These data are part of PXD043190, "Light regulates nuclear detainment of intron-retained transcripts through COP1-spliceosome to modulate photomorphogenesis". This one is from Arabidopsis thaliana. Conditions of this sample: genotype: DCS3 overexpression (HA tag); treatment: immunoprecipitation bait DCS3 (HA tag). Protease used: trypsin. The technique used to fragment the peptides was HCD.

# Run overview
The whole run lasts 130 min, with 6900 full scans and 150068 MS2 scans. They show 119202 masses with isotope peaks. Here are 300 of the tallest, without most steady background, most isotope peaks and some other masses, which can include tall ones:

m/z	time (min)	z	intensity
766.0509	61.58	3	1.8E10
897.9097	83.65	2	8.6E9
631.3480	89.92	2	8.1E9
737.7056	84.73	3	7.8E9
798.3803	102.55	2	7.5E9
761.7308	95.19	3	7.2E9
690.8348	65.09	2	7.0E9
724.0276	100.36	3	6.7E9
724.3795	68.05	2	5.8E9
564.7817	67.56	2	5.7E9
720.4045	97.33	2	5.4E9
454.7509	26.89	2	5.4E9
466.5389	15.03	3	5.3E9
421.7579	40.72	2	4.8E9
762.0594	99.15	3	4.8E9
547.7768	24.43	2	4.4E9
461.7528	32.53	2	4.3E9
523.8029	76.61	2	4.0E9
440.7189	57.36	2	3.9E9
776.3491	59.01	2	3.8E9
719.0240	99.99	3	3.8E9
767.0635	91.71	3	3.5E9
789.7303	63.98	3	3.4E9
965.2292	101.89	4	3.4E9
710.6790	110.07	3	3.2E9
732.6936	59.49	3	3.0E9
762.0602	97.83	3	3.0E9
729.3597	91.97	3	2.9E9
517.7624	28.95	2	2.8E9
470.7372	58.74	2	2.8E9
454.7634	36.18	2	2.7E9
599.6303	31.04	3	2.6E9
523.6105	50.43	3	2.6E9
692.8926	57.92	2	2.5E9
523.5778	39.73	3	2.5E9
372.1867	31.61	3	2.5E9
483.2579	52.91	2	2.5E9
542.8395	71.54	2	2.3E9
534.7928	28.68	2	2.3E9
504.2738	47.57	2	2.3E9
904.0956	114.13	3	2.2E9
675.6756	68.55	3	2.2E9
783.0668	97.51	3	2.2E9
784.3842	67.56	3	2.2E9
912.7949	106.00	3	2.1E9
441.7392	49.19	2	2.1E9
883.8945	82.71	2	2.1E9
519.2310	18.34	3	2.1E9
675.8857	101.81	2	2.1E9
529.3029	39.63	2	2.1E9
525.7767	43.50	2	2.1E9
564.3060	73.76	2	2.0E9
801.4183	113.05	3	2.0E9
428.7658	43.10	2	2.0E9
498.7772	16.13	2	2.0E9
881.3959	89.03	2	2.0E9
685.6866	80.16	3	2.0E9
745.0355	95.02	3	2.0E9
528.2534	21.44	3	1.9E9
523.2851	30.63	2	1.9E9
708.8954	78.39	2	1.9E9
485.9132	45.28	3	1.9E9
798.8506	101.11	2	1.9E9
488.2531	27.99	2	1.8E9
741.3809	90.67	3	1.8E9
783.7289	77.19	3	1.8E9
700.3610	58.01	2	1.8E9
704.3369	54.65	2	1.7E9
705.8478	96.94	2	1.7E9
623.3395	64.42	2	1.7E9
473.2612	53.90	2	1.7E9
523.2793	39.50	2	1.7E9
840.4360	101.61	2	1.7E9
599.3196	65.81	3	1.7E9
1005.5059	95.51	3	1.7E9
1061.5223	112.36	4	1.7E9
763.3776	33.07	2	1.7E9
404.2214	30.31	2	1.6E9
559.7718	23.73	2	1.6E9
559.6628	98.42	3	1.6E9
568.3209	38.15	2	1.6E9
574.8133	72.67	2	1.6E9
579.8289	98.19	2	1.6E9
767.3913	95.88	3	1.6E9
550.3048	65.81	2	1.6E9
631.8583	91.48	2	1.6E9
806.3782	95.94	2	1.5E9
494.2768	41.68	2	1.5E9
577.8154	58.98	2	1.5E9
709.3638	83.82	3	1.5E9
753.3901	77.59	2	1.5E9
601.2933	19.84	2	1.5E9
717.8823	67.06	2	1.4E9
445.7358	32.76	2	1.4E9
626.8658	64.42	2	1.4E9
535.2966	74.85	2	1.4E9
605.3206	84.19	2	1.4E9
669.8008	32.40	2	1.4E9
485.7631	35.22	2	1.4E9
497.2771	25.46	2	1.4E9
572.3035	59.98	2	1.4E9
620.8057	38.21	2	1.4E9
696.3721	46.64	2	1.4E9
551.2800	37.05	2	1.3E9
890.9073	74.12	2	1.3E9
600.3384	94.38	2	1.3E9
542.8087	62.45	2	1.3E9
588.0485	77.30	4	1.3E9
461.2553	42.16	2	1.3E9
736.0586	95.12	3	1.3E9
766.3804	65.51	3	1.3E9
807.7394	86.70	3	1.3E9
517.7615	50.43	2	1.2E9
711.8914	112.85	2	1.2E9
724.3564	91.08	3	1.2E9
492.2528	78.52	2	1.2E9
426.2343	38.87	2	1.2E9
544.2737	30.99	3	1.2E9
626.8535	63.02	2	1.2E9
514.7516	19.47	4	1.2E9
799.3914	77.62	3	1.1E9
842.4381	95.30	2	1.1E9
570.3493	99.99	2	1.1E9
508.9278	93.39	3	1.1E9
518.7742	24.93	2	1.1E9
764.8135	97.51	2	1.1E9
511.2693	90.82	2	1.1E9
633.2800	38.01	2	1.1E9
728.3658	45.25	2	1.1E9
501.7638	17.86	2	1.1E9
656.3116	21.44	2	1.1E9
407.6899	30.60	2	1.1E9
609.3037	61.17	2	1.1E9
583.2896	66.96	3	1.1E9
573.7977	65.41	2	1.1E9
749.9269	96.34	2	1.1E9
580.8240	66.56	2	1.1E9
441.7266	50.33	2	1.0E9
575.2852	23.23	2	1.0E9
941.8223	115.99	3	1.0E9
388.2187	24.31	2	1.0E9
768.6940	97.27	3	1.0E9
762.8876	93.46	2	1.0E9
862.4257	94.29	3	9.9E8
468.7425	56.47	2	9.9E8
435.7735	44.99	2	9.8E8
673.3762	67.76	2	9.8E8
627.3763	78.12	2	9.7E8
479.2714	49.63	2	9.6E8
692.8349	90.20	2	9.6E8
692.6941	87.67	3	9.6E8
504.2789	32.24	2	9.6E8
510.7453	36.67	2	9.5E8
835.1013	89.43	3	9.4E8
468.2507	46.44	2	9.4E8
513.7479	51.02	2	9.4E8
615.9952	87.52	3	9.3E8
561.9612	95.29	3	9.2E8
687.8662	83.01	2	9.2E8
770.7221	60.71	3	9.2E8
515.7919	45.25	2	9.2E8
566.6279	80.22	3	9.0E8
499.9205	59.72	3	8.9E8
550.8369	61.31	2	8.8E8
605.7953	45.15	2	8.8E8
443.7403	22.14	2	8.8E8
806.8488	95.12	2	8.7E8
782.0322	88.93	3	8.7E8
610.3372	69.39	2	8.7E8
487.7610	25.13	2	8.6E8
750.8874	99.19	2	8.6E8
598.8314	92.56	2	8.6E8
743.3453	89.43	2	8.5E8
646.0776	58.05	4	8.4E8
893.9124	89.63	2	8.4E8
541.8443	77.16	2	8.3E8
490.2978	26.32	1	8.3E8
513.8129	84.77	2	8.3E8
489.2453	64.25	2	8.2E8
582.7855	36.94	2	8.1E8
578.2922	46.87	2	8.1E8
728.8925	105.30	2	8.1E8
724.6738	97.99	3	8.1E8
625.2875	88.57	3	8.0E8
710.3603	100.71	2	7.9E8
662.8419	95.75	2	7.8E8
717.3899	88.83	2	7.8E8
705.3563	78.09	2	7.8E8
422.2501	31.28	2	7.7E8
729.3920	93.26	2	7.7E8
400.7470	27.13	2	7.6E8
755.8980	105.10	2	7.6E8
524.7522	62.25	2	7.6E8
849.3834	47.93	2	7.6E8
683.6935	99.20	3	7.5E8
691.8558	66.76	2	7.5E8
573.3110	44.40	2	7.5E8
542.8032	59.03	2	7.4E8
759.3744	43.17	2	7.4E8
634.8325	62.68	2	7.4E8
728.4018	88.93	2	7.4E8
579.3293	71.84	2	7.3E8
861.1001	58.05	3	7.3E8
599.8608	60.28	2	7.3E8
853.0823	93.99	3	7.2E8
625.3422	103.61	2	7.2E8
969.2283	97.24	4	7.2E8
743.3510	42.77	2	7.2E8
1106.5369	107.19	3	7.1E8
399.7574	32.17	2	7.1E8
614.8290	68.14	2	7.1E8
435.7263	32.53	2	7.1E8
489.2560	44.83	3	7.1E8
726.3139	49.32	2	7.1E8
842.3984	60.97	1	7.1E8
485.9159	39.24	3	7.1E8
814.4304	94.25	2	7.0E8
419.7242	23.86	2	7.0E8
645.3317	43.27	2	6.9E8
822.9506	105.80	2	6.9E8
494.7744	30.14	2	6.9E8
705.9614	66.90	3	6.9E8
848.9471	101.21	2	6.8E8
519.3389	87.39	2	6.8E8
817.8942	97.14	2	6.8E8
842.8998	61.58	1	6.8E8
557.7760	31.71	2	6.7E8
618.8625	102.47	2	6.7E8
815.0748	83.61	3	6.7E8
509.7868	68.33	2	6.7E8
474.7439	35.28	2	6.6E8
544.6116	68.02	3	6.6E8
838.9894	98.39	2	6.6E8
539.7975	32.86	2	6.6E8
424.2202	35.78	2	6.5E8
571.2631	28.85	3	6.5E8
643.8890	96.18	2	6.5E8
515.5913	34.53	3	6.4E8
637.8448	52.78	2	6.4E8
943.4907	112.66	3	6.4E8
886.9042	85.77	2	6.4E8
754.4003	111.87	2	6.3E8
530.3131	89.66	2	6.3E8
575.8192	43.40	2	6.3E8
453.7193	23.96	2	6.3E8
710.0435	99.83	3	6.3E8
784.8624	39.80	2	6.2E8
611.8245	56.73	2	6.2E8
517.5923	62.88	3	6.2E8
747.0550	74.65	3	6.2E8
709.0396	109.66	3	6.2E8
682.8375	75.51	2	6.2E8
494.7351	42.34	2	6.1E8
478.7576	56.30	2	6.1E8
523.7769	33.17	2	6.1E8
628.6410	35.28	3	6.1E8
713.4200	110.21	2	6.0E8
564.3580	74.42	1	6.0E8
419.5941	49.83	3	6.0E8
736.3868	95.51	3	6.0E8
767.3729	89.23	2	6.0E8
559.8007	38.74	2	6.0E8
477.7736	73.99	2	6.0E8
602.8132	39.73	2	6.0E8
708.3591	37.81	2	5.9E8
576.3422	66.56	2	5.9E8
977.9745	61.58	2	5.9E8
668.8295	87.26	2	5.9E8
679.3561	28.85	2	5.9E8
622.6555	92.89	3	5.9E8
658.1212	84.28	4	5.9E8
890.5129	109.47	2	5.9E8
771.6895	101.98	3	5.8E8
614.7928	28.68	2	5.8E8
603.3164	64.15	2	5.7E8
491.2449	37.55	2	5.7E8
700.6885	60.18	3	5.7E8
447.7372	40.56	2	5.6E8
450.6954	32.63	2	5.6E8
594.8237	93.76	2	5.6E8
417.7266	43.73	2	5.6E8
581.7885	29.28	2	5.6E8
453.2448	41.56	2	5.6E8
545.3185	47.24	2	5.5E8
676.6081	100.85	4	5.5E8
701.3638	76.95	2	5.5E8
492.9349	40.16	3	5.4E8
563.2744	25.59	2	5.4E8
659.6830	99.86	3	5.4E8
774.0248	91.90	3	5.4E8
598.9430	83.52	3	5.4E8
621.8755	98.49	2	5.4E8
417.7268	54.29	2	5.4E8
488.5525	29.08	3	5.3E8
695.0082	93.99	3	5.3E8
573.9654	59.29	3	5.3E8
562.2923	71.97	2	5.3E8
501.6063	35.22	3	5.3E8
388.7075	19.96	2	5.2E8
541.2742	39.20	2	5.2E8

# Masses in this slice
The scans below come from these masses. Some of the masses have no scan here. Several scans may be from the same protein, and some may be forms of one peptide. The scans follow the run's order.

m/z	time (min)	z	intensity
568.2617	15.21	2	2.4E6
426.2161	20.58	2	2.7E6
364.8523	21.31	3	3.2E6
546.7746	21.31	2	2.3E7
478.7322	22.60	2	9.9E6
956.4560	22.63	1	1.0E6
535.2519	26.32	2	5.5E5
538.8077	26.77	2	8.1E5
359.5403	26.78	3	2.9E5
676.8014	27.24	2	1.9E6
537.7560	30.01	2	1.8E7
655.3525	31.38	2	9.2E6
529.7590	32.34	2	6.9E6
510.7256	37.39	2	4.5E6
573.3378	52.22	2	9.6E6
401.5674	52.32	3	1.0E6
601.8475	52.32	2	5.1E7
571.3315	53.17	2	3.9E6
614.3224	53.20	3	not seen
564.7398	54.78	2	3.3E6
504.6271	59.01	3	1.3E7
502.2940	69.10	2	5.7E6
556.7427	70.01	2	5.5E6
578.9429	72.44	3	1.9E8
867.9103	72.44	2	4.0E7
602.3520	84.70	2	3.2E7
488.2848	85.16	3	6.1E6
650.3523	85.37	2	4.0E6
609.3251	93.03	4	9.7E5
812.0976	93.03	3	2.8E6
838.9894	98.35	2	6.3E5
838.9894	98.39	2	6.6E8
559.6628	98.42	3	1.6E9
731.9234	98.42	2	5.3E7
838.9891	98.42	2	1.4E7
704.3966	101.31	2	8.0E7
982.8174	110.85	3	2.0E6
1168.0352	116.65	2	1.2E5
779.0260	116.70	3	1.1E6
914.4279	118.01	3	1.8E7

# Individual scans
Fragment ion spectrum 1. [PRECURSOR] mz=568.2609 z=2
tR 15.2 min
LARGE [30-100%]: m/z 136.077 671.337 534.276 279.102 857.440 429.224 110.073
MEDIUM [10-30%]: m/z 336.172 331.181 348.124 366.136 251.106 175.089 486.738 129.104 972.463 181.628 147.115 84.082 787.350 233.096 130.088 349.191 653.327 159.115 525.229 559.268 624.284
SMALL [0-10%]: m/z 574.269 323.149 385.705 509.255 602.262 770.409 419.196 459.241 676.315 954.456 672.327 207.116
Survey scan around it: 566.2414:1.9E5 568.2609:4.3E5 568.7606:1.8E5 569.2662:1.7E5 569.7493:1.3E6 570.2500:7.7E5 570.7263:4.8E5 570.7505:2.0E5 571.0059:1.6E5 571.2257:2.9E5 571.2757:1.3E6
Peptide call: YDSVHGQW[+15.9949]K [0.90]
From: Glyceraldehyde-3-phosphate dehydrogenase GAPC2, cytosolic (GAPC2, Q9FX54) (or a close relative)
Peak annotations:
Imm-Y	136.077
y5	671.337
y4	534.276
b2	279.102
y7	857.440
y7++	429.224
Imm-H	110.073
y5++	336.172
y2-H2O	331.181
b3-H2O	348.124
b3	366.136
a2	251.106
y8++	486.738
y1-H2O	129.104
y8	972.463
y1	147.115
Imm-K-NH3	84.082
b7	787.350
y1-NH3	130.088
y2	349.191
internal HGQW[+15.9949]	525.229
precursor-H2O++	559.268
a5	574.269
internal HGQ	323.149
y6++	385.705
b5	602.262
y6	770.409
y3-H2O	459.241
y8-H2O	954.456

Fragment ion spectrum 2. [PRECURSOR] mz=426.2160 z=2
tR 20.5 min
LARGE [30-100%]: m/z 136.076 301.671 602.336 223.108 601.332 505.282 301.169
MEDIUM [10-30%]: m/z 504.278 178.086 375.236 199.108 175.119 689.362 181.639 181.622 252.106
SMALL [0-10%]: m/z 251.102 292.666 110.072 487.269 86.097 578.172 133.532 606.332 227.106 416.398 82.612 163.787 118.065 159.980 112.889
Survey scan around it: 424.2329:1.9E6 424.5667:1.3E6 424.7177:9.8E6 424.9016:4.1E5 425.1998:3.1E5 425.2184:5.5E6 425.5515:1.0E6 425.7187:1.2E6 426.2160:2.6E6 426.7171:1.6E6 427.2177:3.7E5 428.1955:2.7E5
Peptide call: YSPETVR [0.90]
From: Protein ACTIVITY OF BC1 COMPLEX KINASE 1, chloroplastic (ABC1K1, Q8RWG1)
Peak annotations:
Imm-Y	136.076
a2	223.108
y5	601.332
y5++	301.169
y4	504.278
y3	375.236
y1	175.119
b2	251.102

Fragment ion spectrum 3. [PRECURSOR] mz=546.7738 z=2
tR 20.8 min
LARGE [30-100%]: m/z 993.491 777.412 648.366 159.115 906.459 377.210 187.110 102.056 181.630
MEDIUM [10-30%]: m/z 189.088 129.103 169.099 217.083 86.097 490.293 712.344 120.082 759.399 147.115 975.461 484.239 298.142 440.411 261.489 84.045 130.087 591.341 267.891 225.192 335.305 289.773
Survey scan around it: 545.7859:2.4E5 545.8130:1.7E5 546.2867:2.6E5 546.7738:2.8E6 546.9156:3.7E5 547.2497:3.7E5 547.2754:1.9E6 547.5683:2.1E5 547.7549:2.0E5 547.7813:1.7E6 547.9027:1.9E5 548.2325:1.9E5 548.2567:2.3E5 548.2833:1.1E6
Peptide call: VSEEGTITEK [0.99]
From: Calmodulin calcium-dependent NAD kinase (NADKC, Q0WUY1)
Peak annotations:
y9	993.491
y7	777.412
y6	648.366
a2	159.115
y8	906.459
y3	377.210
b2	187.110
Imm-E	102.056
internal SE-CO	189.088
y1-H2O	129.103
b2-H2O	169.099
internal SE	217.083
Imm-L/I	86.097
y4	490.293
y7-H2O	759.399
y1	147.115
y9-H2O	975.461
b3-H2O	298.142
Imm-E-H2O	84.045
y1-NH3	130.087
y5	591.341

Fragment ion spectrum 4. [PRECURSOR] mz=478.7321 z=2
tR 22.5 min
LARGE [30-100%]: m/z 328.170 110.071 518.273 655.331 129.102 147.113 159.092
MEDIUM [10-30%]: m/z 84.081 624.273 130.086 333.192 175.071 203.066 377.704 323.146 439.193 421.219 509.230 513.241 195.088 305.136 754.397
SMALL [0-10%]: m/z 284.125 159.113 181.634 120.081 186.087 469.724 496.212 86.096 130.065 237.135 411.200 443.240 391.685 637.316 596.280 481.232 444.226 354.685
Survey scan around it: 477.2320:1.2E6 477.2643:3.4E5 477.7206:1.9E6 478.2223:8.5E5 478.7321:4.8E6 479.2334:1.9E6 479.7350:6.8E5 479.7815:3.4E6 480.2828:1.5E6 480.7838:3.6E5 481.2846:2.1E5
Peptide call: DSVHGQWK [0.99]
From: Glyceraldehyde-3-phosphate dehydrogenase GAPC2, cytosolic (GAPC2, Q9FX54) (or a close relative)
Peak annotations:
y5++	328.170
Imm-H	110.071
y4	518.273
y5	655.331
y1-H2O	129.102
y1	147.113
Imm-W	159.092
Imm-K-NH3	84.081
b6	624.273
y1-NH3	130.086
y2	333.192
a2	175.071
b2	203.066
y6++	377.704
internal HGQ	323.146
b4	439.193
y7++	421.219
internal HG	195.088
y6	754.397
b3-H2O	284.125
internal GQ	186.087
precursor-H2O++	469.724
b5	496.212
internal VH	237.135
a4	411.200
y3-H2O	443.240
a6	596.280
y3-NH3	444.226

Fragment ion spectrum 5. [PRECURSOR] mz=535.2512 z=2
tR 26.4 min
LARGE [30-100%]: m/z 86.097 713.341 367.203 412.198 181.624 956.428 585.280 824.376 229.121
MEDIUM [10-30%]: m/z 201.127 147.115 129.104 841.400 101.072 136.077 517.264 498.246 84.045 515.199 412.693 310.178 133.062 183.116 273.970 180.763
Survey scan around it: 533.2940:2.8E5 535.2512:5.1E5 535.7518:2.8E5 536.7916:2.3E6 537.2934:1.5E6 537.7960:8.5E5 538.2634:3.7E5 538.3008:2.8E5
Peptide call: LDQGASMGYK [0.99]
From: Calmodulin calcium-dependent NAD kinase (NADKC, Q0WUY1)
Peak annotations:
Imm-L/I	86.097
y7	713.341
y3	367.203
y8-H2O++	412.198
y9	956.428
y5	585.280
y8-NH3	824.376
b2	229.121
a2	201.127
y1	147.115
y1-H2O	129.104
y8	841.400
Imm-Q	101.072
Imm-Y	136.077
y4	498.246
Imm-Q-NH3	84.045
y8-NH3++	412.693
y2	310.178

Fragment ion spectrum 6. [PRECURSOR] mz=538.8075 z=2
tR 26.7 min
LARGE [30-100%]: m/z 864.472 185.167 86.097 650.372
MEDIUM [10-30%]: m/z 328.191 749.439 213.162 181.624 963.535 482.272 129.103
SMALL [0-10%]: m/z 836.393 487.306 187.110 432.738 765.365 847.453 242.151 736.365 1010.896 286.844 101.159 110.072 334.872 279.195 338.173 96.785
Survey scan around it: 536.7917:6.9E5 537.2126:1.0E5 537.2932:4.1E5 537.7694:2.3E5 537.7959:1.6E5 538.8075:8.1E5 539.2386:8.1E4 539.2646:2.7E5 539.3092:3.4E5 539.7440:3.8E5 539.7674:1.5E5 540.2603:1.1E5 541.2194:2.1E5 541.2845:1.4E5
Peptide call: IVDVYSRPK [0.99]
From: Golgin candidate 6 (GC6, B0F9L4)
Peak annotations:
y7	864.472
a2	185.167
Imm-L/I	86.097
y5	650.372
b3	328.191
y6	749.439
b2	213.162
y8	963.535
y8++	482.272
y1-H2O	129.103
y4	487.306
y7++	432.738

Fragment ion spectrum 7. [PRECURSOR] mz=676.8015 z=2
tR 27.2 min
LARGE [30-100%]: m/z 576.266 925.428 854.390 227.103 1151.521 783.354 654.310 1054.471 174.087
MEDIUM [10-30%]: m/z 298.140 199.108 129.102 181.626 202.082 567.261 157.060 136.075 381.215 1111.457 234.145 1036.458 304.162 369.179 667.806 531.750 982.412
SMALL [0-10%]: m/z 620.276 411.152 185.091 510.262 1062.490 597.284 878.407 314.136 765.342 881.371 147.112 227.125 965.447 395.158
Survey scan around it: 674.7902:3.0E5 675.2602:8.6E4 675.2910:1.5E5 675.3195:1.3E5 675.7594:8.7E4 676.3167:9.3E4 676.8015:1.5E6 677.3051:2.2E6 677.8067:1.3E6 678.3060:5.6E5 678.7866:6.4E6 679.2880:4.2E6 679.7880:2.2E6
Peptide call: NSPEAAEGSEFSK [0.99]
From: Cellulose synthase-like protein B4 (CSLB4, O80891)
Peak annotations:
y11++	576.266
y9	925.428
y8	854.390
internal PE	227.103
y11	1151.521
y7	783.354
y6	654.310
y10	1054.471
a2	174.087
internal PEA	298.140
internal PE-CO	199.108
y1-H2O	129.102
b2	202.082
y11-H2O++	567.261
y3	381.215
y2	234.145
y10-H2O	1036.458
internal PEAA	369.179
b4-NH3	411.152
internal SP	185.091
y4	510.262
y5	597.284
internal SPE	314.136
y7-H2O	765.342
y1	147.112

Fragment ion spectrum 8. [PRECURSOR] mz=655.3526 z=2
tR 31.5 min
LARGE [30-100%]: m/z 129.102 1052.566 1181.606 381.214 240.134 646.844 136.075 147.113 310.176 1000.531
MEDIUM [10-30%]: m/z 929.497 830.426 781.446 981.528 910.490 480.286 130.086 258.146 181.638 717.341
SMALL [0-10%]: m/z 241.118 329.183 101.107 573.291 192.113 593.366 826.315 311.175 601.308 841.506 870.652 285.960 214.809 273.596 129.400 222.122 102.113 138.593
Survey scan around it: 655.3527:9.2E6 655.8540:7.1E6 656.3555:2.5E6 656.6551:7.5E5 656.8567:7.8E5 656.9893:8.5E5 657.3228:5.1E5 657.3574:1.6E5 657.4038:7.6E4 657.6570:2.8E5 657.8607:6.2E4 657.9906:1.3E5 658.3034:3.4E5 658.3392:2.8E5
Peptide call: KEAAESTLVAYK [0.99]
From: 14-3-3-like protein GF14 psi (GRF3, P42644) (or a close relative)
Peak annotations:
y1-H2O	129.102
y10	1052.566
y11	1181.606
y3	381.214
b2-H2O	240.134
precursor-NH3++	646.844
Imm-Y	136.075
y1	147.113
y2	310.176
b10	1000.531
b9	929.497
b8	830.426
y7	781.446
y9	981.528
y8	910.490
y4	480.286
y1-NH3	130.086
b2	258.146
b7	717.341
b2-NH3	241.118
b3	329.183
a1	101.107
b11-H2O++	573.291
y5	593.366
b3-H2O	311.175

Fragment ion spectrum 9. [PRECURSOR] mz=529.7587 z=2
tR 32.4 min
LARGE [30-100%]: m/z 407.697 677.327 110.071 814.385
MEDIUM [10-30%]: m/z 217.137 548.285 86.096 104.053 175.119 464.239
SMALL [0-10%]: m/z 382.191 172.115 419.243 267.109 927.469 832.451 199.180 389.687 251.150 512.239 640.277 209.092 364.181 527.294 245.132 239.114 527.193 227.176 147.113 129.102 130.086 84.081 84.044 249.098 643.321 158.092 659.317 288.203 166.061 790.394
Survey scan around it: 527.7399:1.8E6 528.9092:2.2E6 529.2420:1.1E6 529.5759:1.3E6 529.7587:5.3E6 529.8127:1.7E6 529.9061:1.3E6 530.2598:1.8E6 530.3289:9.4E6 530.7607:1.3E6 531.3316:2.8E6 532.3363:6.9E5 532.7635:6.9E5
Peptide call: MLHEEMIR [0.99]
From: Ycf3-interacting protein 1, chloroplastic (Y3IP1, Q9LU01)
Peak annotations:
y6++	407.697
y5	677.327
Imm-H	110.071
y6	814.385
a2	217.137
y4	548.285
Imm-L/I	86.096
Imm-M	104.053
y1	175.119
y7++	464.239
b3	382.191
y3	419.243
internal HE	267.109
y7	927.469
internal LH	251.150
b5	640.277
b3-H2O	364.181
b2	245.132
internal HE-CO	239.114
internal HEEM	527.193
Imm-E-H2O	84.044
internal HE-H2O	249.098
y1-NH3	158.092
y5-H2O	659.317
y2	288.203

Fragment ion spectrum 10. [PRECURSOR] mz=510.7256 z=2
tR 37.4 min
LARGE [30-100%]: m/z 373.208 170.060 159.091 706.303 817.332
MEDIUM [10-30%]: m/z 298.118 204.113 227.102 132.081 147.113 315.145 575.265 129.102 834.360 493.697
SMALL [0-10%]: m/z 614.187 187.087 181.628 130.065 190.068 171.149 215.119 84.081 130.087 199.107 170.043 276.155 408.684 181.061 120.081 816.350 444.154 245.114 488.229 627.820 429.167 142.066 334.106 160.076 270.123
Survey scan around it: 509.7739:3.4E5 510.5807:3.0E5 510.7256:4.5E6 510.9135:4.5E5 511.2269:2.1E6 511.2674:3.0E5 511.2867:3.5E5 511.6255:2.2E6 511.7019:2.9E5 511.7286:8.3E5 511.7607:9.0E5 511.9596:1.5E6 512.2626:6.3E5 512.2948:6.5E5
Peptide call: WQMSDPEK [0.99]
From: Phosphomevalonate kinase, peroxisomal (PMK, Q9C6T1)
Peak annotations:
y3	373.208
Imm-W	159.091
y6	706.303
y7-NH3	817.332
b2-NH3	298.118
internal PE	227.102
y1	147.113
b2	315.145
y5	575.265
y1-H2O	129.102
y7	834.360
Imm-K-NH3	84.081
y1-NH3	130.087
internal PE-CO	199.107
y2	276.155
y7-H2O++	408.684
y7-H2O	816.350
y4	488.229
internal MSD	334.106

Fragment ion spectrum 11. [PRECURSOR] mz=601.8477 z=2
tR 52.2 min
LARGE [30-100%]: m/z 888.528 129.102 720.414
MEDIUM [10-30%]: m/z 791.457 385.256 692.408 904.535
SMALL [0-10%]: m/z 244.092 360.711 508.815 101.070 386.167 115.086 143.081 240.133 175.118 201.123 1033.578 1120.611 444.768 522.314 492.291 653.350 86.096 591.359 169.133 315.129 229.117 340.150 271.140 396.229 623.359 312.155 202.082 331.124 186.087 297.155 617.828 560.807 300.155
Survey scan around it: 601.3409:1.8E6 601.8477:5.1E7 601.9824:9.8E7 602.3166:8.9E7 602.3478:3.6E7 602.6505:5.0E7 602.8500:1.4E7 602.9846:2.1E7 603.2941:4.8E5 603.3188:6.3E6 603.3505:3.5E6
Peptide call: GEKPVTVFGIR [0.99]
From: Glyceraldehyde-3-phosphate dehydrogenase GAPC2, cytosolic (GAPC2, Q9FX54) (or a close relative)
Peak annotations:
y8	888.528
y6	692.408
y9++	508.815
y1	175.118
y8++	444.768
y4	492.291
Imm-L/I	86.096
y5	591.359
b3-H2O	297.155

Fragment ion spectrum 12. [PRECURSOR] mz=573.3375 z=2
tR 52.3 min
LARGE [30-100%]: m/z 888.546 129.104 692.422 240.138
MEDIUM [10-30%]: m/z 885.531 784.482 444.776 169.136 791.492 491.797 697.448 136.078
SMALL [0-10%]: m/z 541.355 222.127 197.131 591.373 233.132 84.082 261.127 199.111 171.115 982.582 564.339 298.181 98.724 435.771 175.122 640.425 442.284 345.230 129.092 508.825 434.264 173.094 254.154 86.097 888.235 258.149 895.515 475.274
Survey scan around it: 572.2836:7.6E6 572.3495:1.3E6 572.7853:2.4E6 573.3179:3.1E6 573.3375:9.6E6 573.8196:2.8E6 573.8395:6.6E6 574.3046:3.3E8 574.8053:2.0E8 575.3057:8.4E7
Against scan 11, the neutral mass is about 57.02 Da lighter. Shared peaks include that scan's y1, y5, y6, y8, y8++ and y9++.
Peptide call: EKPVTVFGIR [0.99]
From: Glyceraldehyde-3-phosphate dehydrogenase GAPC2, cytosolic (GAPC2, Q9FX54) (or a close relative)
Peak annotations:
y8	888.546
y6	692.422
b2-H2O	240.138
y8++	444.776
internal PV-CO	169.136
y7	791.492
internal PV	197.131
y5	591.373
Imm-K-NH3	84.082
internal GI	171.115
precursor-H2O++	564.339
internal PVT	298.181
y8-H2O++	435.771
y1	175.122
y3	345.230
y9++	508.825
Imm-L/I	86.097
b2	258.149
y4-NH3	475.274

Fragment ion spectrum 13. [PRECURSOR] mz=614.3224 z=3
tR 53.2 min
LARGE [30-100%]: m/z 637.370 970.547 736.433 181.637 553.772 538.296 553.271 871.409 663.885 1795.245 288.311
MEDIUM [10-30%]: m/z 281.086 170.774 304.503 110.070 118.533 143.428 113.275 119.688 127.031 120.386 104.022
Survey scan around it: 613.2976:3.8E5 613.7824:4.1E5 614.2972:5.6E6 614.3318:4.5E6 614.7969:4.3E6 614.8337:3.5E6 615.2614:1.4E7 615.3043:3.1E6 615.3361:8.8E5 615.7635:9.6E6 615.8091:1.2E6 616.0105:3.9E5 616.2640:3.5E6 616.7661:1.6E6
Peptide call: GGVGDEKEVPHVVYISR [0.90]
From: Cellulose synthase-like protein B4 (CSLB4, O80891)
Peak annotations:
y5	637.370
y8	970.547
y6	736.433
b11++ M+1	553.772
y4	538.296
b11++	553.271
b9	871.409
y11++	663.885
Imm-H	110.070

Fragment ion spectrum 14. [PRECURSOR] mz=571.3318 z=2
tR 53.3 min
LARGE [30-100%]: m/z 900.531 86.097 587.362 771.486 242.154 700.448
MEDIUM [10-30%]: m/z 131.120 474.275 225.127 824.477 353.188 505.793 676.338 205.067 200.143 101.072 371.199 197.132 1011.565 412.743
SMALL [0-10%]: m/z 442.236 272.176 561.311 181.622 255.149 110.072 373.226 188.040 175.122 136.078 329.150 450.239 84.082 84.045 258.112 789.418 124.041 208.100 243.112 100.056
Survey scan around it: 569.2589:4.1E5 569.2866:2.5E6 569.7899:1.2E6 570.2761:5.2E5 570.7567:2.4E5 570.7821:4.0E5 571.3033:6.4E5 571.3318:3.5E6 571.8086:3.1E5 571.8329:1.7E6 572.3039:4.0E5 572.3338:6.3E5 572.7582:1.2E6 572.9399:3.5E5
Peptide call: LQEAILTTPR [0.99]
From: Golgin candidate 6 (GC6, B0F9L4)
Peak annotations:
y8	900.531
Imm-L/I	86.097
y5	587.362
y7	771.486
b2	242.154
y6	700.448
y4	474.275
b2-NH3	225.127
b3-H2O	353.188
y9-H2O++	505.793
Imm-Q	101.072
b3	371.199
y9-NH3	1011.565
b4	442.236
y2	272.176
y2-NH3	255.149
y3	373.226
y1	175.122
internal QEA	329.150
Imm-E-H2O	84.045
internal QE	258.112

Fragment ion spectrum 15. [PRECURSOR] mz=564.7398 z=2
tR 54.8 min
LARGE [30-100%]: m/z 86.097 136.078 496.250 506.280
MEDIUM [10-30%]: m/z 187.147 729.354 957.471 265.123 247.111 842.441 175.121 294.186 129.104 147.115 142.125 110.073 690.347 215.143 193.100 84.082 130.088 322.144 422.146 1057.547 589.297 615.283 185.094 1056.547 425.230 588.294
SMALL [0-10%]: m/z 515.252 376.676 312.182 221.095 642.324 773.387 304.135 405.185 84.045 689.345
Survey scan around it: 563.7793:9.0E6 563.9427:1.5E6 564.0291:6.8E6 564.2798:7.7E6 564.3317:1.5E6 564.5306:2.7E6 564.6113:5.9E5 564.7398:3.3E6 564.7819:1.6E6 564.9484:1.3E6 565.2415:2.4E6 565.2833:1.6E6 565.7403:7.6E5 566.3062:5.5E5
Peptide call: EYM[+15.9949]TYMFK [0.99]
From: Glyceraldehyde-3-phosphate dehydrogenase GAPC2, cytosolic (GAPC2, Q9FX54) (or a close relative)
Peak annotations:
Imm-Y	136.078
a2	265.123
y2	294.186
y1-H2O	129.104
y1	147.115
Imm-K-NH3	84.082
y1-NH3	130.088
b3-H2O	422.146
y3	425.230
y4	588.294
Imm-E-H2O	84.045
y5	689.345

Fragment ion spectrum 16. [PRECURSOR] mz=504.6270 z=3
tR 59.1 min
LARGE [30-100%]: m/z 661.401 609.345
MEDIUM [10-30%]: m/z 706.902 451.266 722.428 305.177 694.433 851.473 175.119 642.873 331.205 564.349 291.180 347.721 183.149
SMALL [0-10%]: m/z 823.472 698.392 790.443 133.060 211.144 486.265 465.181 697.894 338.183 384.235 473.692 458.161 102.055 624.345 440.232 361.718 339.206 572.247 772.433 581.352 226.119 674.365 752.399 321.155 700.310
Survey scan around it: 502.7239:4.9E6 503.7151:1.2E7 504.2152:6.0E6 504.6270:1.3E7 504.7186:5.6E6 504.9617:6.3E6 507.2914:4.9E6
Peptide call: VQRPQIEPIIYR [0.99]
From: Protein ACTIVITY OF BC1 COMPLEX KINASE 1, chloroplastic (ABC1K1, Q8RWG1)
Peak annotations:
y5	661.401
b5	609.345
y11++	706.902
y3	451.266
b6	722.428
b5++	305.177
a6	694.433
b7	851.473
y1	175.119
y10++	642.873
y5++	331.205
y4	564.349
internal PI-CO	183.149
a7	823.472
y11-NH3++	698.392
y6	790.443
internal PI	211.144
y11-H2O++	697.894
y2	338.183
b3	384.235
Imm-E	102.055
b6++	361.718
y6-H2O	772.433
a5	581.352
internal PQ	226.119
y2-NH3	321.155

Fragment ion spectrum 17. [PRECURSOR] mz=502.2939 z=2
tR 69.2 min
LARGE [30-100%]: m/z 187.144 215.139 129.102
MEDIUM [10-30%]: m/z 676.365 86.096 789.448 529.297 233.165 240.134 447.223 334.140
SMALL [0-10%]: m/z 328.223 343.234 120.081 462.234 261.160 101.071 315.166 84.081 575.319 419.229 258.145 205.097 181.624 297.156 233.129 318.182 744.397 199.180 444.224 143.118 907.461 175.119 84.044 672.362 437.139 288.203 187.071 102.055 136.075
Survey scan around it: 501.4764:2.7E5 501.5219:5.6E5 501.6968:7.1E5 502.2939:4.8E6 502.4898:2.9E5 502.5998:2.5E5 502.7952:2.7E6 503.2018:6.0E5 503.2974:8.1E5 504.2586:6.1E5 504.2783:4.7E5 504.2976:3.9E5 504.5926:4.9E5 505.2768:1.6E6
Peptide call: TLLFGEKPV [0.99]
From: Glyceraldehyde-3-phosphate dehydrogenase GAPC2, cytosolic (GAPC2, Q9FX54) (or a close relative)
Peak annotations:
a2	187.144
b2	215.139
y6	676.365
Imm-L/I	86.096
b7	789.448
y5	529.297
internal LF-CO	233.165
internal EK-H2O	240.134
internal LFGE	447.223
internal FGE	334.140
b3	328.223
y3	343.234
Imm-F	120.081
internal FGEK	462.234
internal LF	261.160
internal GEK	315.166
Imm-K-NH3	84.081
internal EK	258.145
internal FG	205.097
internal GEK-H2O	297.156
internal LFG	318.182
Imm-E-H2O	84.044
internal GE	187.071
Imm-E	102.055

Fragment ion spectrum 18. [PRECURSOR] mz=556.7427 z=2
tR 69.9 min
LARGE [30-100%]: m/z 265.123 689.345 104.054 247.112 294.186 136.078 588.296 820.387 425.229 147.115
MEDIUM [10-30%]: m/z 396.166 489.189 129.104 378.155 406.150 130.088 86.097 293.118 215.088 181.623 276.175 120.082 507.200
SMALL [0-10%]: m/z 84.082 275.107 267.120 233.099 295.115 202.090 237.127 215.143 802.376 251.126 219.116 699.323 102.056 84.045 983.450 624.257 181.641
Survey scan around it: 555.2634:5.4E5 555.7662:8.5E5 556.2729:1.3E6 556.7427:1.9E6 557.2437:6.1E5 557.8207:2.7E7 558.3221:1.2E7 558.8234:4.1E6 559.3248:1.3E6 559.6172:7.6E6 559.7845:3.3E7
Compared with scan 15, the neutral mass is about 15.99 Da lighter. The peaks in common include scan 15's y1, y2, y3, y4 and y5.
Peptide call: EYMTYMFK [0.99]
From: Glyceraldehyde-3-phosphate dehydrogenase GAPC2, cytosolic (GAPC2, Q9FX54) (or a close relative)
Peak annotations:
a2	265.123
y5	689.345
Imm-M	104.054
y2	294.186
Imm-Y	136.078
y4	588.296
y6	820.387
y3	425.229
y1	147.115
a3	396.166
y1-H2O	129.104
b3-H2O	406.150
y1-NH3	130.088
b2	293.118
internal MT-H2O	215.088
y2-H2O	276.175
Imm-F	120.082
b4-H2O	507.200
Imm-K-NH3	84.082
b2-H2O	275.107
internal YM-CO	267.120
internal MT	233.099
internal YM	295.115
y6-H2O	802.376
a1	102.056
Imm-E-H2O	84.045
y7	983.450

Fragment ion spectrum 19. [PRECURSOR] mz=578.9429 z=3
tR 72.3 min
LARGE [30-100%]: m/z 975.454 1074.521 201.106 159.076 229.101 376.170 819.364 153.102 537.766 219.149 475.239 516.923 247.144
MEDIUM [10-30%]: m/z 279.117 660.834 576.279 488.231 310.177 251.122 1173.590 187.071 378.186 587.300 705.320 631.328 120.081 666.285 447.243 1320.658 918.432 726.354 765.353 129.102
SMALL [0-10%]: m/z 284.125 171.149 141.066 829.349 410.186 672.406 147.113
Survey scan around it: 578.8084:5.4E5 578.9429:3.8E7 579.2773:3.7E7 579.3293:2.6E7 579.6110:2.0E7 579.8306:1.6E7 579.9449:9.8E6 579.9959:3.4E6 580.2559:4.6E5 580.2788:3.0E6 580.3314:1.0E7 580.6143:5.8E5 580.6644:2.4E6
Peptide call: DAPMFVVGVNEHEYK [0.99]
From: Glyceraldehyde-3-phosphate dehydrogenase GAPC2, cytosolic (GAPC2, Q9FX54) (or a close relative)
Peak annotations:
y8	975.454
y9	1074.521
internal PM-CO	201.106
a2	159.076
internal PM	229.101
internal PMF	376.170
y6	819.364
y9++	537.766
internal FV-CO	219.149
internal PMFV	475.239
y13+++	516.923
internal FV	247.144
internal MF	279.117
y11++	660.834
y4	576.279
y8++	488.231
y2	310.177
internal MF-CO	251.122
y10	1173.590
b2	187.071
internal MFV	378.186
y10++	587.300
y5	705.320
internal PMFVVG	631.328
Imm-F	120.081
y11	1320.658
y7	918.432
y12++	726.354
y1-H2O	129.102
b3	284.125
y6++	410.186
y1	147.113

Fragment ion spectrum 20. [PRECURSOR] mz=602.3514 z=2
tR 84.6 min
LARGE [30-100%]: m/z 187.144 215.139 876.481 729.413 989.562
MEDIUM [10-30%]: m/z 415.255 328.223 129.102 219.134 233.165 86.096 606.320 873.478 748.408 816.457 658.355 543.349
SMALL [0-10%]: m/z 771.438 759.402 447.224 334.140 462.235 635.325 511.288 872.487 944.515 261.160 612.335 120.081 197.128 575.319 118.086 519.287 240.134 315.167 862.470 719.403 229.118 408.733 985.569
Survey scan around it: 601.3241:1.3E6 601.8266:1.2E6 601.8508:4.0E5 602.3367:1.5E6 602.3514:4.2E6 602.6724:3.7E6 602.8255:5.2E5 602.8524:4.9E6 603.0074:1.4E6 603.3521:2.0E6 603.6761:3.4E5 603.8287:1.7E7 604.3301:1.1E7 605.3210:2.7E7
Relative to scan 17, the neutral mass is about 200.12 Da heavier. Shared peaks include that scan's b2 and b3. Moved by the same mass: that scan's y3 to 543.349 (y5 here), y5 to 729.413 (y7 here), y6 to 876.481 (y8 here).
Peptide call: TLLFGEKPVTV [0.99]
From: Glyceraldehyde-3-phosphate dehydrogenase GAPC2, cytosolic (GAPC2, Q9FX54) (or a close relative)
Peak annotations:
a2	187.144
b2	215.139
y8	876.481
y7	729.413
y9	989.562
y4	415.255
b3	328.223
y2	219.134
internal LF-CO	233.165
Imm-L/I	86.096
y5	543.349
b7-H2O	771.438
internal LFGE	447.224
internal FGE	334.140
internal FGEK	462.235
internal LF	261.160
Imm-F	120.081
b2-H2O	197.128
y1	118.086
internal GEK	315.167
b9	985.569

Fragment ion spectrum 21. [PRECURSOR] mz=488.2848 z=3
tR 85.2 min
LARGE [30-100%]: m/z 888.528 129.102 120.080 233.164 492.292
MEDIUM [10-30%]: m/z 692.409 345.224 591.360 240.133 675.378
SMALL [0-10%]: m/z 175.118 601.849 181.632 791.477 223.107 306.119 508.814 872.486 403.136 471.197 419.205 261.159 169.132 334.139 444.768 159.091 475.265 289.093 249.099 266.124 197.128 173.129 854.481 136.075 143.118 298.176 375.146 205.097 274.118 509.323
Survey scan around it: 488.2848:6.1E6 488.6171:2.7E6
Against scan 11, this peptide measures about 260.15 Da heavier. The peaks in common include that scan's y1, y4, y5, y6, y8, y8++ and y9++.
Peptide call: LFGEKPVTVFGIR [0.99]
From: Glyceraldehyde-3-phosphate dehydrogenase GAPC2, cytosolic (GAPC2, Q9FX54) (or a close relative)
Peak annotations:
y8	888.528
Imm-F	120.080
a2	233.164
y4	492.292
y6	692.409
y3	345.224
y5	591.360
y12++	675.378
y1	175.118
y11++	601.849
y7	791.477
y9++	508.814
b8	872.486
b2	261.159
internal PV-CO	169.132
internal FGE	334.139
y8++	444.768
y4-NH3	475.265
internal PV	197.128
b8-H2O	854.481
internal PVT	298.176
internal FG	205.097

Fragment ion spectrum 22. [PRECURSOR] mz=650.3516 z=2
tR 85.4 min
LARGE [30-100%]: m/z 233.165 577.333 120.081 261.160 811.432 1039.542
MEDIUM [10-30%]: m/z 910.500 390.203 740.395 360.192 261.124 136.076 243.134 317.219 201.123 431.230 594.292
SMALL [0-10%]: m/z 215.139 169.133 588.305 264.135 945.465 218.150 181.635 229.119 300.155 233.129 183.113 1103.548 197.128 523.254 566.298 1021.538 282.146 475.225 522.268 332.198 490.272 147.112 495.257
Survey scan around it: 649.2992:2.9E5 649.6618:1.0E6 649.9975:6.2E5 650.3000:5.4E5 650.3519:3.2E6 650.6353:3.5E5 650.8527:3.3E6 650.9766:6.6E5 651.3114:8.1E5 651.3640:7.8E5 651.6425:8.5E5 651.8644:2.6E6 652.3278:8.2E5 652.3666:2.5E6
Peptide call: FLEVAYPYVAK [0.99]
From: Protein ACTIVITY OF BC1 COMPLEX KINASE 1, chloroplastic (ABC1K1, Q8RWG1)
Peak annotations:
a2	233.165
y5	577.333
Imm-F	120.081
b2	261.160
y7	811.432
y9	1039.542
y8	910.500
b3	390.203
y6	740.395
internal PYV	360.192
internal YP	261.124
Imm-Y	136.076
internal LE	243.134
y3	317.219
y2-NH3	201.123
internal VAYP	431.230
internal LE-CO	215.139
y2	218.150
internal EV	229.119
internal EVA	300.155
internal YP-CO	233.129
internal YPYV	523.254
y9-H2O	1021.538
internal EVA-H2O	282.146
y1	147.112

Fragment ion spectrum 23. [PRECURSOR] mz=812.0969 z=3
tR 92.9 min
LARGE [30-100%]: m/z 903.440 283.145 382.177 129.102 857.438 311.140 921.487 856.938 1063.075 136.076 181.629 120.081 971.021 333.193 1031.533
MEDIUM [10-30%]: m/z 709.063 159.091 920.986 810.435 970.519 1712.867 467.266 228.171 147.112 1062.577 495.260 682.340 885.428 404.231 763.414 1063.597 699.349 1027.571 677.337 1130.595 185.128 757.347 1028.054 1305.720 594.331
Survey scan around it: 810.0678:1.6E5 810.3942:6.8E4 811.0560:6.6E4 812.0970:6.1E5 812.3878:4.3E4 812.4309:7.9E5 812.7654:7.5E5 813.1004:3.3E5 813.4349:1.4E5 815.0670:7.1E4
Peptide call: FYAIVKPINEEVKPESWAWK [0.99]
From: Phosphomevalonate kinase, peroxisomal (PMK, Q9C6T1)
Peak annotations:
y7	903.440
a2	283.145
b3	382.177
y1-H2O	129.102
y14++ M+1	857.438
b2	311.140
y14++	856.938
y18++ M+1	1063.075
Imm-Y	136.076
Imm-F	120.081
y16++ M+1	971.021
y2	333.193
y8	1031.533
Imm-W	159.091
y15++	920.986
y16++	970.519
y14	1712.867
a4	467.266
internal VK	228.171
y1	147.112
y18++	1062.577
b4	495.260
internal PINEEV	682.340
y7-H2O	885.428
y3	404.231
y5	677.337
y9	1130.595
internal AI	185.128
b5	594.331

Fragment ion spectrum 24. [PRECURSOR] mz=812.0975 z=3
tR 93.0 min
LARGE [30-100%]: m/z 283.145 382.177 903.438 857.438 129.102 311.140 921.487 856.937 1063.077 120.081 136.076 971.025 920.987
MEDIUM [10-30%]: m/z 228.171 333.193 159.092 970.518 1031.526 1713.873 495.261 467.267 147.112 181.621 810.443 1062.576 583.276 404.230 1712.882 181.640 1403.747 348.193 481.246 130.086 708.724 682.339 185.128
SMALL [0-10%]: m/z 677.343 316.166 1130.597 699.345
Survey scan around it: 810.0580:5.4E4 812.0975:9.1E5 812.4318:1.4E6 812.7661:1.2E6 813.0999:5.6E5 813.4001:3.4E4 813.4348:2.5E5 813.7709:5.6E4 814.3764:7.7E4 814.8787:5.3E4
The same precursor as scan 23 and at about the same time. The peaks in common include that scan's y7, y8, y9, y14, y14++, y15++, y16++ and y18++.
Peptide call: FYAIVKPINEEVKPESWAWK [0.99]
From: Phosphomevalonate kinase, peroxisomal (PMK, Q9C6T1)
Peak annotations:
a2	283.145
b3	382.177
y7	903.438
y14++ M+1	857.438
y1-H2O	129.102
b2	311.140
y15++ M+1	921.487
y14++	856.937
Imm-F	120.081
Imm-Y	136.076
y16++ M+1	971.025
y15++	920.987
internal VK	228.171
y2	333.193
Imm-W	159.092
y16++	970.518
y8	1031.526
y14 M+1	1713.873
b4	495.261
a4	467.267
y1	147.112
y18++	1062.576
internal PINEE	583.276
y3	404.230
y14	1712.882
b12	1403.747
internal YAI	348.193
y1-NH3	130.086
y18+++	708.724
internal PINEEV	682.339
internal AI	185.128
y5	677.343
y2-NH3	316.166
y9	1130.597

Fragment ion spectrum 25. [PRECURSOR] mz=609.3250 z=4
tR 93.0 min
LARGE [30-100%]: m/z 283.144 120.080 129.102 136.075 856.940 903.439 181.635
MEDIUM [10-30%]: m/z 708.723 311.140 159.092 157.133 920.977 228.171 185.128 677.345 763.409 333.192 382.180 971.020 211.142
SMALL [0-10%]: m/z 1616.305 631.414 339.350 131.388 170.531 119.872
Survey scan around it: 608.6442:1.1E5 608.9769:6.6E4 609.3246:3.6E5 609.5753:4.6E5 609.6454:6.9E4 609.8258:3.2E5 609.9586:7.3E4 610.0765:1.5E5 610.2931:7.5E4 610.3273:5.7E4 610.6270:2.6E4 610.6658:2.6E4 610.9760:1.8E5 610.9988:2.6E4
Same neutral mass as scan 24, in a different charge state and at about the same time. Shared peaks include that scan's b2, b3, y2, y5, y7, y14++, y15++ and y18+++.
Peptide call: FYAIVKPINEEVKPESWAWK [0.90]
From: Phosphomevalonate kinase, peroxisomal (PMK, Q9C6T1)
Peak annotations:
a2	283.144
Imm-F	120.080
y1-H2O	129.102
Imm-Y	136.075
y14++	856.940
y7	903.439
y18+++	708.723
b2	311.140
Imm-W	159.092
internal AI-CO	157.133
y15++	920.977
internal VK	228.171
internal AI	185.128
y5	677.345
b19+++	763.409
y2	333.192
b3	382.180

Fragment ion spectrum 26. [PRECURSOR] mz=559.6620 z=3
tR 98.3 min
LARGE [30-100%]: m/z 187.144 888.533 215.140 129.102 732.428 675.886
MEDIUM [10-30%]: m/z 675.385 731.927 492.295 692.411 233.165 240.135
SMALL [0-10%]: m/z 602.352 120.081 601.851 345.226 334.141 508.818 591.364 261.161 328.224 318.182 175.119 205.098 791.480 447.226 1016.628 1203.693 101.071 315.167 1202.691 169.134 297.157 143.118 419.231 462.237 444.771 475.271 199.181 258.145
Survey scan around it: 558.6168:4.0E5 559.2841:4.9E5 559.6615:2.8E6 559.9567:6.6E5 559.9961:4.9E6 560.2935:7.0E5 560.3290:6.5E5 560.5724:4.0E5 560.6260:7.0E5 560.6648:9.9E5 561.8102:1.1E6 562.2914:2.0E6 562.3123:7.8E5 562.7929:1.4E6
Compared with scan 21, the neutral mass is about 214.13 Da heavier. The peaks in common include that scan's y5, y6, y7, y8, y8++, y9++, y11++ and y12++.
Peptide call: TLLFGEKPVTVFGIR [0.99]
From: Glyceraldehyde-3-phosphate dehydrogenase GAPC2, cytosolic (GAPC2, Q9FX54) (or a close relative)
Peak annotations:
a2	187.144
y8	888.533
b2	215.140
y12++ M+1	675.886
y12++	675.385
y13++	731.927
y4	492.295
y6	692.411
internal LF-CO	233.165
internal EK-H2O	240.135
y11++ M+1	602.352
Imm-F	120.081
y11++	601.851
y3	345.226
internal FGE	334.141
y9++	508.818
y5	591.364
internal LF	261.161
b3	328.224
internal LFG	318.182
y1	175.119
internal FG	205.098
y7	791.480
internal LFGE	447.226
y9	1016.628
y11 M+1	1203.693
internal GEK	315.167
y11	1202.691
internal GEK-H2O	297.157
internal FGEK	462.237
y8++	444.771
y4-NH3	475.271
internal EK	258.145

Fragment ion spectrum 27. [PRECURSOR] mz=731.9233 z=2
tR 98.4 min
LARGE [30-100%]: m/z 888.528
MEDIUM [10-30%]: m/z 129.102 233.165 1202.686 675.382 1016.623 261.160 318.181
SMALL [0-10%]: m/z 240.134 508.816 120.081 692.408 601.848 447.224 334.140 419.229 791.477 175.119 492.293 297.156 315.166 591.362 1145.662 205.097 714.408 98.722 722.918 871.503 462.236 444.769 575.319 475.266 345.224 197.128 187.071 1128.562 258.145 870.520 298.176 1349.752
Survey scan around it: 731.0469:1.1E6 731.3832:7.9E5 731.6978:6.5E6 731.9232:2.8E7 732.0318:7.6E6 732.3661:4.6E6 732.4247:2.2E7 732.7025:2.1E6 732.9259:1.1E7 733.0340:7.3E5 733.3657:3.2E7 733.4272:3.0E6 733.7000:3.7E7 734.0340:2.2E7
Same neutral mass as scan 21, in a different charge state, but 13 min later. Recurring here: scan 21's y5, y6, y7, y8, y8++, y9++, y11++ and y12++.
Peptide call: LFGEKPVTVFGIR [0.99]
From: Glyceraldehyde-3-phosphate dehydrogenase GAPC2, cytosolic (GAPC2, Q9FX54) (or a close relative)
Peak annotations:
y8	888.528
a2	233.165
y11	1202.686
y12++	675.382
y9	1016.623
b2	261.160
b3	318.181
internal EK-H2O	240.134
y9++	508.816
Imm-F	120.081
y6	692.408
y11++	601.848
b4	447.224
internal FGE	334.140
a4	419.229
y7	791.477
y1	175.119
y4	492.293
internal GEK-H2O	297.156
internal GEK	315.166
y5	591.362
y10	1145.662
internal FG	205.097
precursor-H2O++	722.918
y8-NH3	871.503
internal FGEK	462.236
y8++	444.769
b5	575.319
y4-NH3	475.266
y3	345.224
internal PV	197.128
internal GE	187.071
internal EK	258.145
y8-H2O	870.520
internal PVT	298.176
y12	1349.752

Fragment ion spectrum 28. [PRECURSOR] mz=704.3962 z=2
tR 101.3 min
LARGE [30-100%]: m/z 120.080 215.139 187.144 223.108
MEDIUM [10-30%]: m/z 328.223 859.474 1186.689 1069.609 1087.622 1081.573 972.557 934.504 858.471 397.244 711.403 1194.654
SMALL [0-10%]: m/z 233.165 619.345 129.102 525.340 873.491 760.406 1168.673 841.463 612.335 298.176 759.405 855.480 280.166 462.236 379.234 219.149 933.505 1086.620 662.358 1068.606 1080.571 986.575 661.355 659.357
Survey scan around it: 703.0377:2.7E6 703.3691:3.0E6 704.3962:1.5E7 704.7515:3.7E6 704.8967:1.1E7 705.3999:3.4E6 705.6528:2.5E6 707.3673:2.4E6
Compared with scan 20, this peptide measures about 204.09 Da heavier. Recurring here: scan 20's b2 and b3. Moved by the same mass: scan 20's y4 to 619.345 (y6 here), y7 to 933.505 (y9 here), y8 to 1080.571 (y10 here).
Peptide call: TLLFGEKPVTVFG [0.99]
From: Glyceraldehyde-3-phosphate dehydrogenase GAPC2, cytosolic (GAPC2, Q9FX54) (or a close relative)
Peak annotations:
Imm-F	120.080
b2	215.139
a2	187.144
y2	223.108
b3	328.223
y8-H2O	858.471
internal PVTV	397.244
y6	619.345
internal PVT	298.176
internal PVT-H2O	280.166
internal FGEK	462.236
y9	933.505
b10	1086.620
b10-H2O	1068.606
y10	1080.571
b6	661.355

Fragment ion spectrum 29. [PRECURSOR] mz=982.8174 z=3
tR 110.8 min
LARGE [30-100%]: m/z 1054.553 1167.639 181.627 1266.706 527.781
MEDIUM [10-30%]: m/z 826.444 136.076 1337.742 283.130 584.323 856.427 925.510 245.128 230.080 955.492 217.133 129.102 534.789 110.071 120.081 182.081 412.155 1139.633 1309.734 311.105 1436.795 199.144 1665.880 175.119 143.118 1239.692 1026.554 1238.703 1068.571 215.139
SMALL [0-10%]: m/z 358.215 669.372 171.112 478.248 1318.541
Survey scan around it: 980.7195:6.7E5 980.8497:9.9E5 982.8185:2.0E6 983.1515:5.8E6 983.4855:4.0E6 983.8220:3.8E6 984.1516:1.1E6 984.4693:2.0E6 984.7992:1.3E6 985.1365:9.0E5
Peptide call: VVLQRDDVELVAVNDPFITTEYM[+15.9949]TY [0.98]
From: Glyceraldehyde-3-phosphate dehydrogenase GAPC2, cytosolic (GAPC2, Q9FX54) (or a close relative)
Peak annotations:
b9	1054.553
b10	1167.639
b11	1266.706
b9++	527.781
b7	826.444
Imm-Y	136.076
b12	1337.742
y2	283.130
b10++	584.323
b8	925.510
internal PF	245.128
internal ND	230.080
internal PF-CO	217.133
Imm-F	120.081
y1	182.081
y3-H2O	412.155
internal YM[+15.9949]	311.105
b2	199.144
b15	1665.880
internal VA-CO	143.118
a9	1026.554
a11	1238.703
internal IT	215.139
internal PFI	358.215
b12++	669.372
internal VA	171.112

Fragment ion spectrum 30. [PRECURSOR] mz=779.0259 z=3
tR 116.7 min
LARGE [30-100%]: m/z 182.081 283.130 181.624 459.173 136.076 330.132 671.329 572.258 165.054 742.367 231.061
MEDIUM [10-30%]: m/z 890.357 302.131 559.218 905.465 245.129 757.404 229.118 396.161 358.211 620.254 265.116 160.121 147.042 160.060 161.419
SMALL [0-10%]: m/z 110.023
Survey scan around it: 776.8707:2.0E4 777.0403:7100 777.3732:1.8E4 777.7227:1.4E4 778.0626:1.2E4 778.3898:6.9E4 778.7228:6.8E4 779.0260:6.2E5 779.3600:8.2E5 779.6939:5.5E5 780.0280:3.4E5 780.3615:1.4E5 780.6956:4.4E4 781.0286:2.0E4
Peptide call: DDVELVAVNDPFITTEYMTY [0.90]
From: Glyceraldehyde-3-phosphate dehydrogenase GAPC2, cytosolic (GAPC2, Q9FX54) (or a close relative)
Peak annotations:
y1	182.081
y2	283.130
b4	459.173
Imm-Y	136.076
b3	330.132
b6	671.329
b5	572.258
b7	742.367
b2	231.061
y7-H2O	890.357
a3	302.131
y4-H2O	559.218
internal PF	245.129
internal VE	229.118
y3-H2O	396.161
internal PFI	358.211
y2-H2O	265.116

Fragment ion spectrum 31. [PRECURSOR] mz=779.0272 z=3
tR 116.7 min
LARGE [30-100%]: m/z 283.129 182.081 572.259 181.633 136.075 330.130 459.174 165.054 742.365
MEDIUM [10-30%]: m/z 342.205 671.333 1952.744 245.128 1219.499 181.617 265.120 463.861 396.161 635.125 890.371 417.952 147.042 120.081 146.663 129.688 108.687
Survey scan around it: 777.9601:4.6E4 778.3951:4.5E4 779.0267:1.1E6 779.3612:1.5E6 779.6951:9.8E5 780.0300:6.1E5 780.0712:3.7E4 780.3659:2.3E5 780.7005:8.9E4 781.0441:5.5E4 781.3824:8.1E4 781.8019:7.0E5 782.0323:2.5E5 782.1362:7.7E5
The same precursor as scan 30 and at about the same time. The peaks in common include that scan's b3, b4, b5, b6, b7, y1 and y2.
Peptide call: DDVELVAVNDPFITTEYMTY [0.90]
From: Glyceraldehyde-3-phosphate dehydrogenase GAPC2, cytosolic (GAPC2, Q9FX54) (or a close relative)
Peak annotations:
y2	283.129
y1	182.081
b5	572.259
Imm-Y	136.075
b3	330.130
b4	459.174
b7	742.365
internal VEL	342.205
b6	671.333
internal PF	245.128
y2-H2O	265.120
y3-H2O	396.161
y7-H2O	890.371
Imm-F	120.081

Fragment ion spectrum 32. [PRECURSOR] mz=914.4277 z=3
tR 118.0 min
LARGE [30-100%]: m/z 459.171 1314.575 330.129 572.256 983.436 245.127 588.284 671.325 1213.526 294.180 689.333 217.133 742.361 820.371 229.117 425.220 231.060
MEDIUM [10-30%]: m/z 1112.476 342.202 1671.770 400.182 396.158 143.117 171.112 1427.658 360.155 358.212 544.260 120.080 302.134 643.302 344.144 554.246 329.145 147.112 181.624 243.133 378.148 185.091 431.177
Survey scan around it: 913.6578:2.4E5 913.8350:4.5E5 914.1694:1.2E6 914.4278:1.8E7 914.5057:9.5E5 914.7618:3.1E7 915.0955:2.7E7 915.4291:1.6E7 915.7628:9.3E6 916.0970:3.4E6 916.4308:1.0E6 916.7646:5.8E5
Against scan 31, this peptide measures about 406.20 Da heavier. The peaks in common include scan 31's b3, b4, b5, b6 and b7. Moved by the same mass: that scan's y1 to 588.284 (y4 here), y2 to 689.333 (y5 here).
Peptide call: DDVELVAVNDPFITTEYMTYMFK [0.99]
From: Glyceraldehyde-3-phosphate dehydrogenase GAPC2, cytosolic (GAPC2, Q9FX54) (or a close relative)
Peak annotations:
b4	459.171
y10	1314.575
b3	330.129
b5	572.256
y7	983.436
internal PF	245.127
y4	588.284
b6	671.325
y9	1213.526
y2	294.180
y5	689.333
internal PF-CO	217.133
b7	742.361
y6	820.371
internal VE	229.117
y3	425.220
b2	231.060
y8	1112.476
internal VEL	342.202
y13	1671.770
internal AVND	400.182
internal YMT	396.158
internal VA-CO	143.117
internal VA	171.112
y11	1427.658
internal DPF	360.155
internal PFI	358.212
a5	544.260
Imm-F	120.080
a3	302.134
internal DVE	344.144
b5-H2O	554.246
internal VND	329.145
y1	147.112
internal EL	243.133
internal YMT-H2O	378.148
a4	431.177

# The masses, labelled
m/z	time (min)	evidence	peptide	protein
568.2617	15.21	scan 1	YDSVHGQW[+15.9949]K	GAPC2 (or a close relative)
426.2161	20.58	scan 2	YSPETVR	ABC1K1
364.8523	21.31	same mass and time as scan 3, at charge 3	VSEEGTITEK	NADKC
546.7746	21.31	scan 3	VSEEGTITEK	NADKC
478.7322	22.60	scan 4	DSVHGQWK	GAPC2 (or a close relative)
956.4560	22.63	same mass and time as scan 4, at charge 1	DSVHGQWK	GAPC2 (or a close relative)
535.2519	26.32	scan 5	LDQGASMGYK	NADKC
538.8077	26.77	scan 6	IVDVYSRPK	GC6
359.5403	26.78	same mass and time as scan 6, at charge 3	IVDVYSRPK	GC6
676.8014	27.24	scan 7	NSPEAAEGSEFSK	CSLB4
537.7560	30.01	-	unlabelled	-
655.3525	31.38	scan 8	KEAAESTLVAYK	GRF3 (or a close relative)
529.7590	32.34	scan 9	MLHEEMIR	Y3IP1
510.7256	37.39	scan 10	WQMSDPEK	PMK
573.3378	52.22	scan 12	EKPVTVFGIR	GAPC2 (or a close relative)
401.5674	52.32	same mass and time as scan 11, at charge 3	GEKPVTVFGIR	GAPC2 (or a close relative)
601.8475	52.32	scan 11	GEKPVTVFGIR	GAPC2 (or a close relative)
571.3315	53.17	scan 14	LQEAILTTPR	GC6
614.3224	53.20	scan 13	GGVGDEKEVPHVVYISR	CSLB4
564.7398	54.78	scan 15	EYM[+15.9949]TYMFK	GAPC2 (or a close relative)
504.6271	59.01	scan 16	VQRPQIEPIIYR	ABC1K1
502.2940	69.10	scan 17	TLLFGEKPV	GAPC2 (or a close relative)
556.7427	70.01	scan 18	EYMTYMFK	GAPC2 (or a close relative)
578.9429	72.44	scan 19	DAPMFVVGVNEHEYK	GAPC2 (or a close relative)
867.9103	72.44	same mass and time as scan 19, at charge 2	DAPMFVVGVNEHEYK	GAPC2 (or a close relative)
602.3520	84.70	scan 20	TLLFGEKPVTV	GAPC2 (or a close relative)
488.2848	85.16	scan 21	LFGEKPVTVFGIR	GAPC2 (or a close relative)
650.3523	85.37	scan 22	FLEVAYPYVAK	ABC1K1
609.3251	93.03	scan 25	FYAIVKPINEEVKPESWAWK	PMK
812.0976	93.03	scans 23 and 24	FYAIVKPINEEVKPESWAWK	PMK
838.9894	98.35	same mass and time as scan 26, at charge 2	TLLFGEKPVTVFGIR	GAPC2 (or a close relative)
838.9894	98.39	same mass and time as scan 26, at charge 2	TLLFGEKPVTVFGIR	GAPC2 (or a close relative)
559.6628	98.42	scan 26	TLLFGEKPVTVFGIR	GAPC2 (or a close relative)
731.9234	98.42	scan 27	LFGEKPVTVFGIR	GAPC2 (or a close relative)
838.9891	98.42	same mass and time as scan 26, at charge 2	TLLFGEKPVTVFGIR	GAPC2 (or a close relative)
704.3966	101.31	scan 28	TLLFGEKPVTVFG	GAPC2 (or a close relative)
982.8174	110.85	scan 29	VVLQRDDVELVAVNDPFITTEYM[+15.9949]TY	GAPC2 (or a close relative)
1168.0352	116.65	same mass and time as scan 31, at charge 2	DDVELVAVNDPFITTEYMTY	GAPC2 (or a close relative)
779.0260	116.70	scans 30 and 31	DDVELVAVNDPFITTEYMTY	GAPC2 (or a close relative)
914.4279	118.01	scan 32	DDVELVAVNDPFITTEYMTYMFK	GAPC2 (or a close relative)

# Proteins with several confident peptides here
- Scans 1, 4, 11, 12, 15, 17, 18, 19, 20, 21, 26, 27, 28, 29, 30, 31 and 32: 14 peptides of Glyceraldehyde-3-phosphate dehydrogenase GAPC2, cytosolic (GAPC2, Q9FX54). These scans cover residues 23-59, 70-84 and 131-145 of its 338 residues. Each could also come from a close relative.
- Scans 2, 16 and 22: 3 peptides of Protein ACTIVITY OF BC1 COMPLEX KINASE 1, chloroplastic (ABC1K1, Q8RWG1). These scans cover residues 113-119, 266-277 and 533-543 of its 682 residues.
- Scans 3 and 5: 2 peptides of Calmodulin calcium-dependent NAD kinase (NADKC, Q0WUY1). These scans cover residues 49-58 and 355-364 of its 534 residues.
- Scans 6 and 14: 2 peptides of Golgin candidate 6 (GC6, B0F9L4). These scans cover residues 160-169 and 686-694 of its 914 residues.
- Scans 7 and 13: 2 peptides of Cellulose synthase-like protein B4 (CSLB4, O80891). These scans cover residues 176-188 and 243-259 of its 755 residues.
- Scans 10, 23, 24 and 25: 2 peptides of Phosphomevalonate kinase, peroxisomal (PMK, Q9C6T1). These scans cover residues 35-54 and 322-329 of its 505 residues.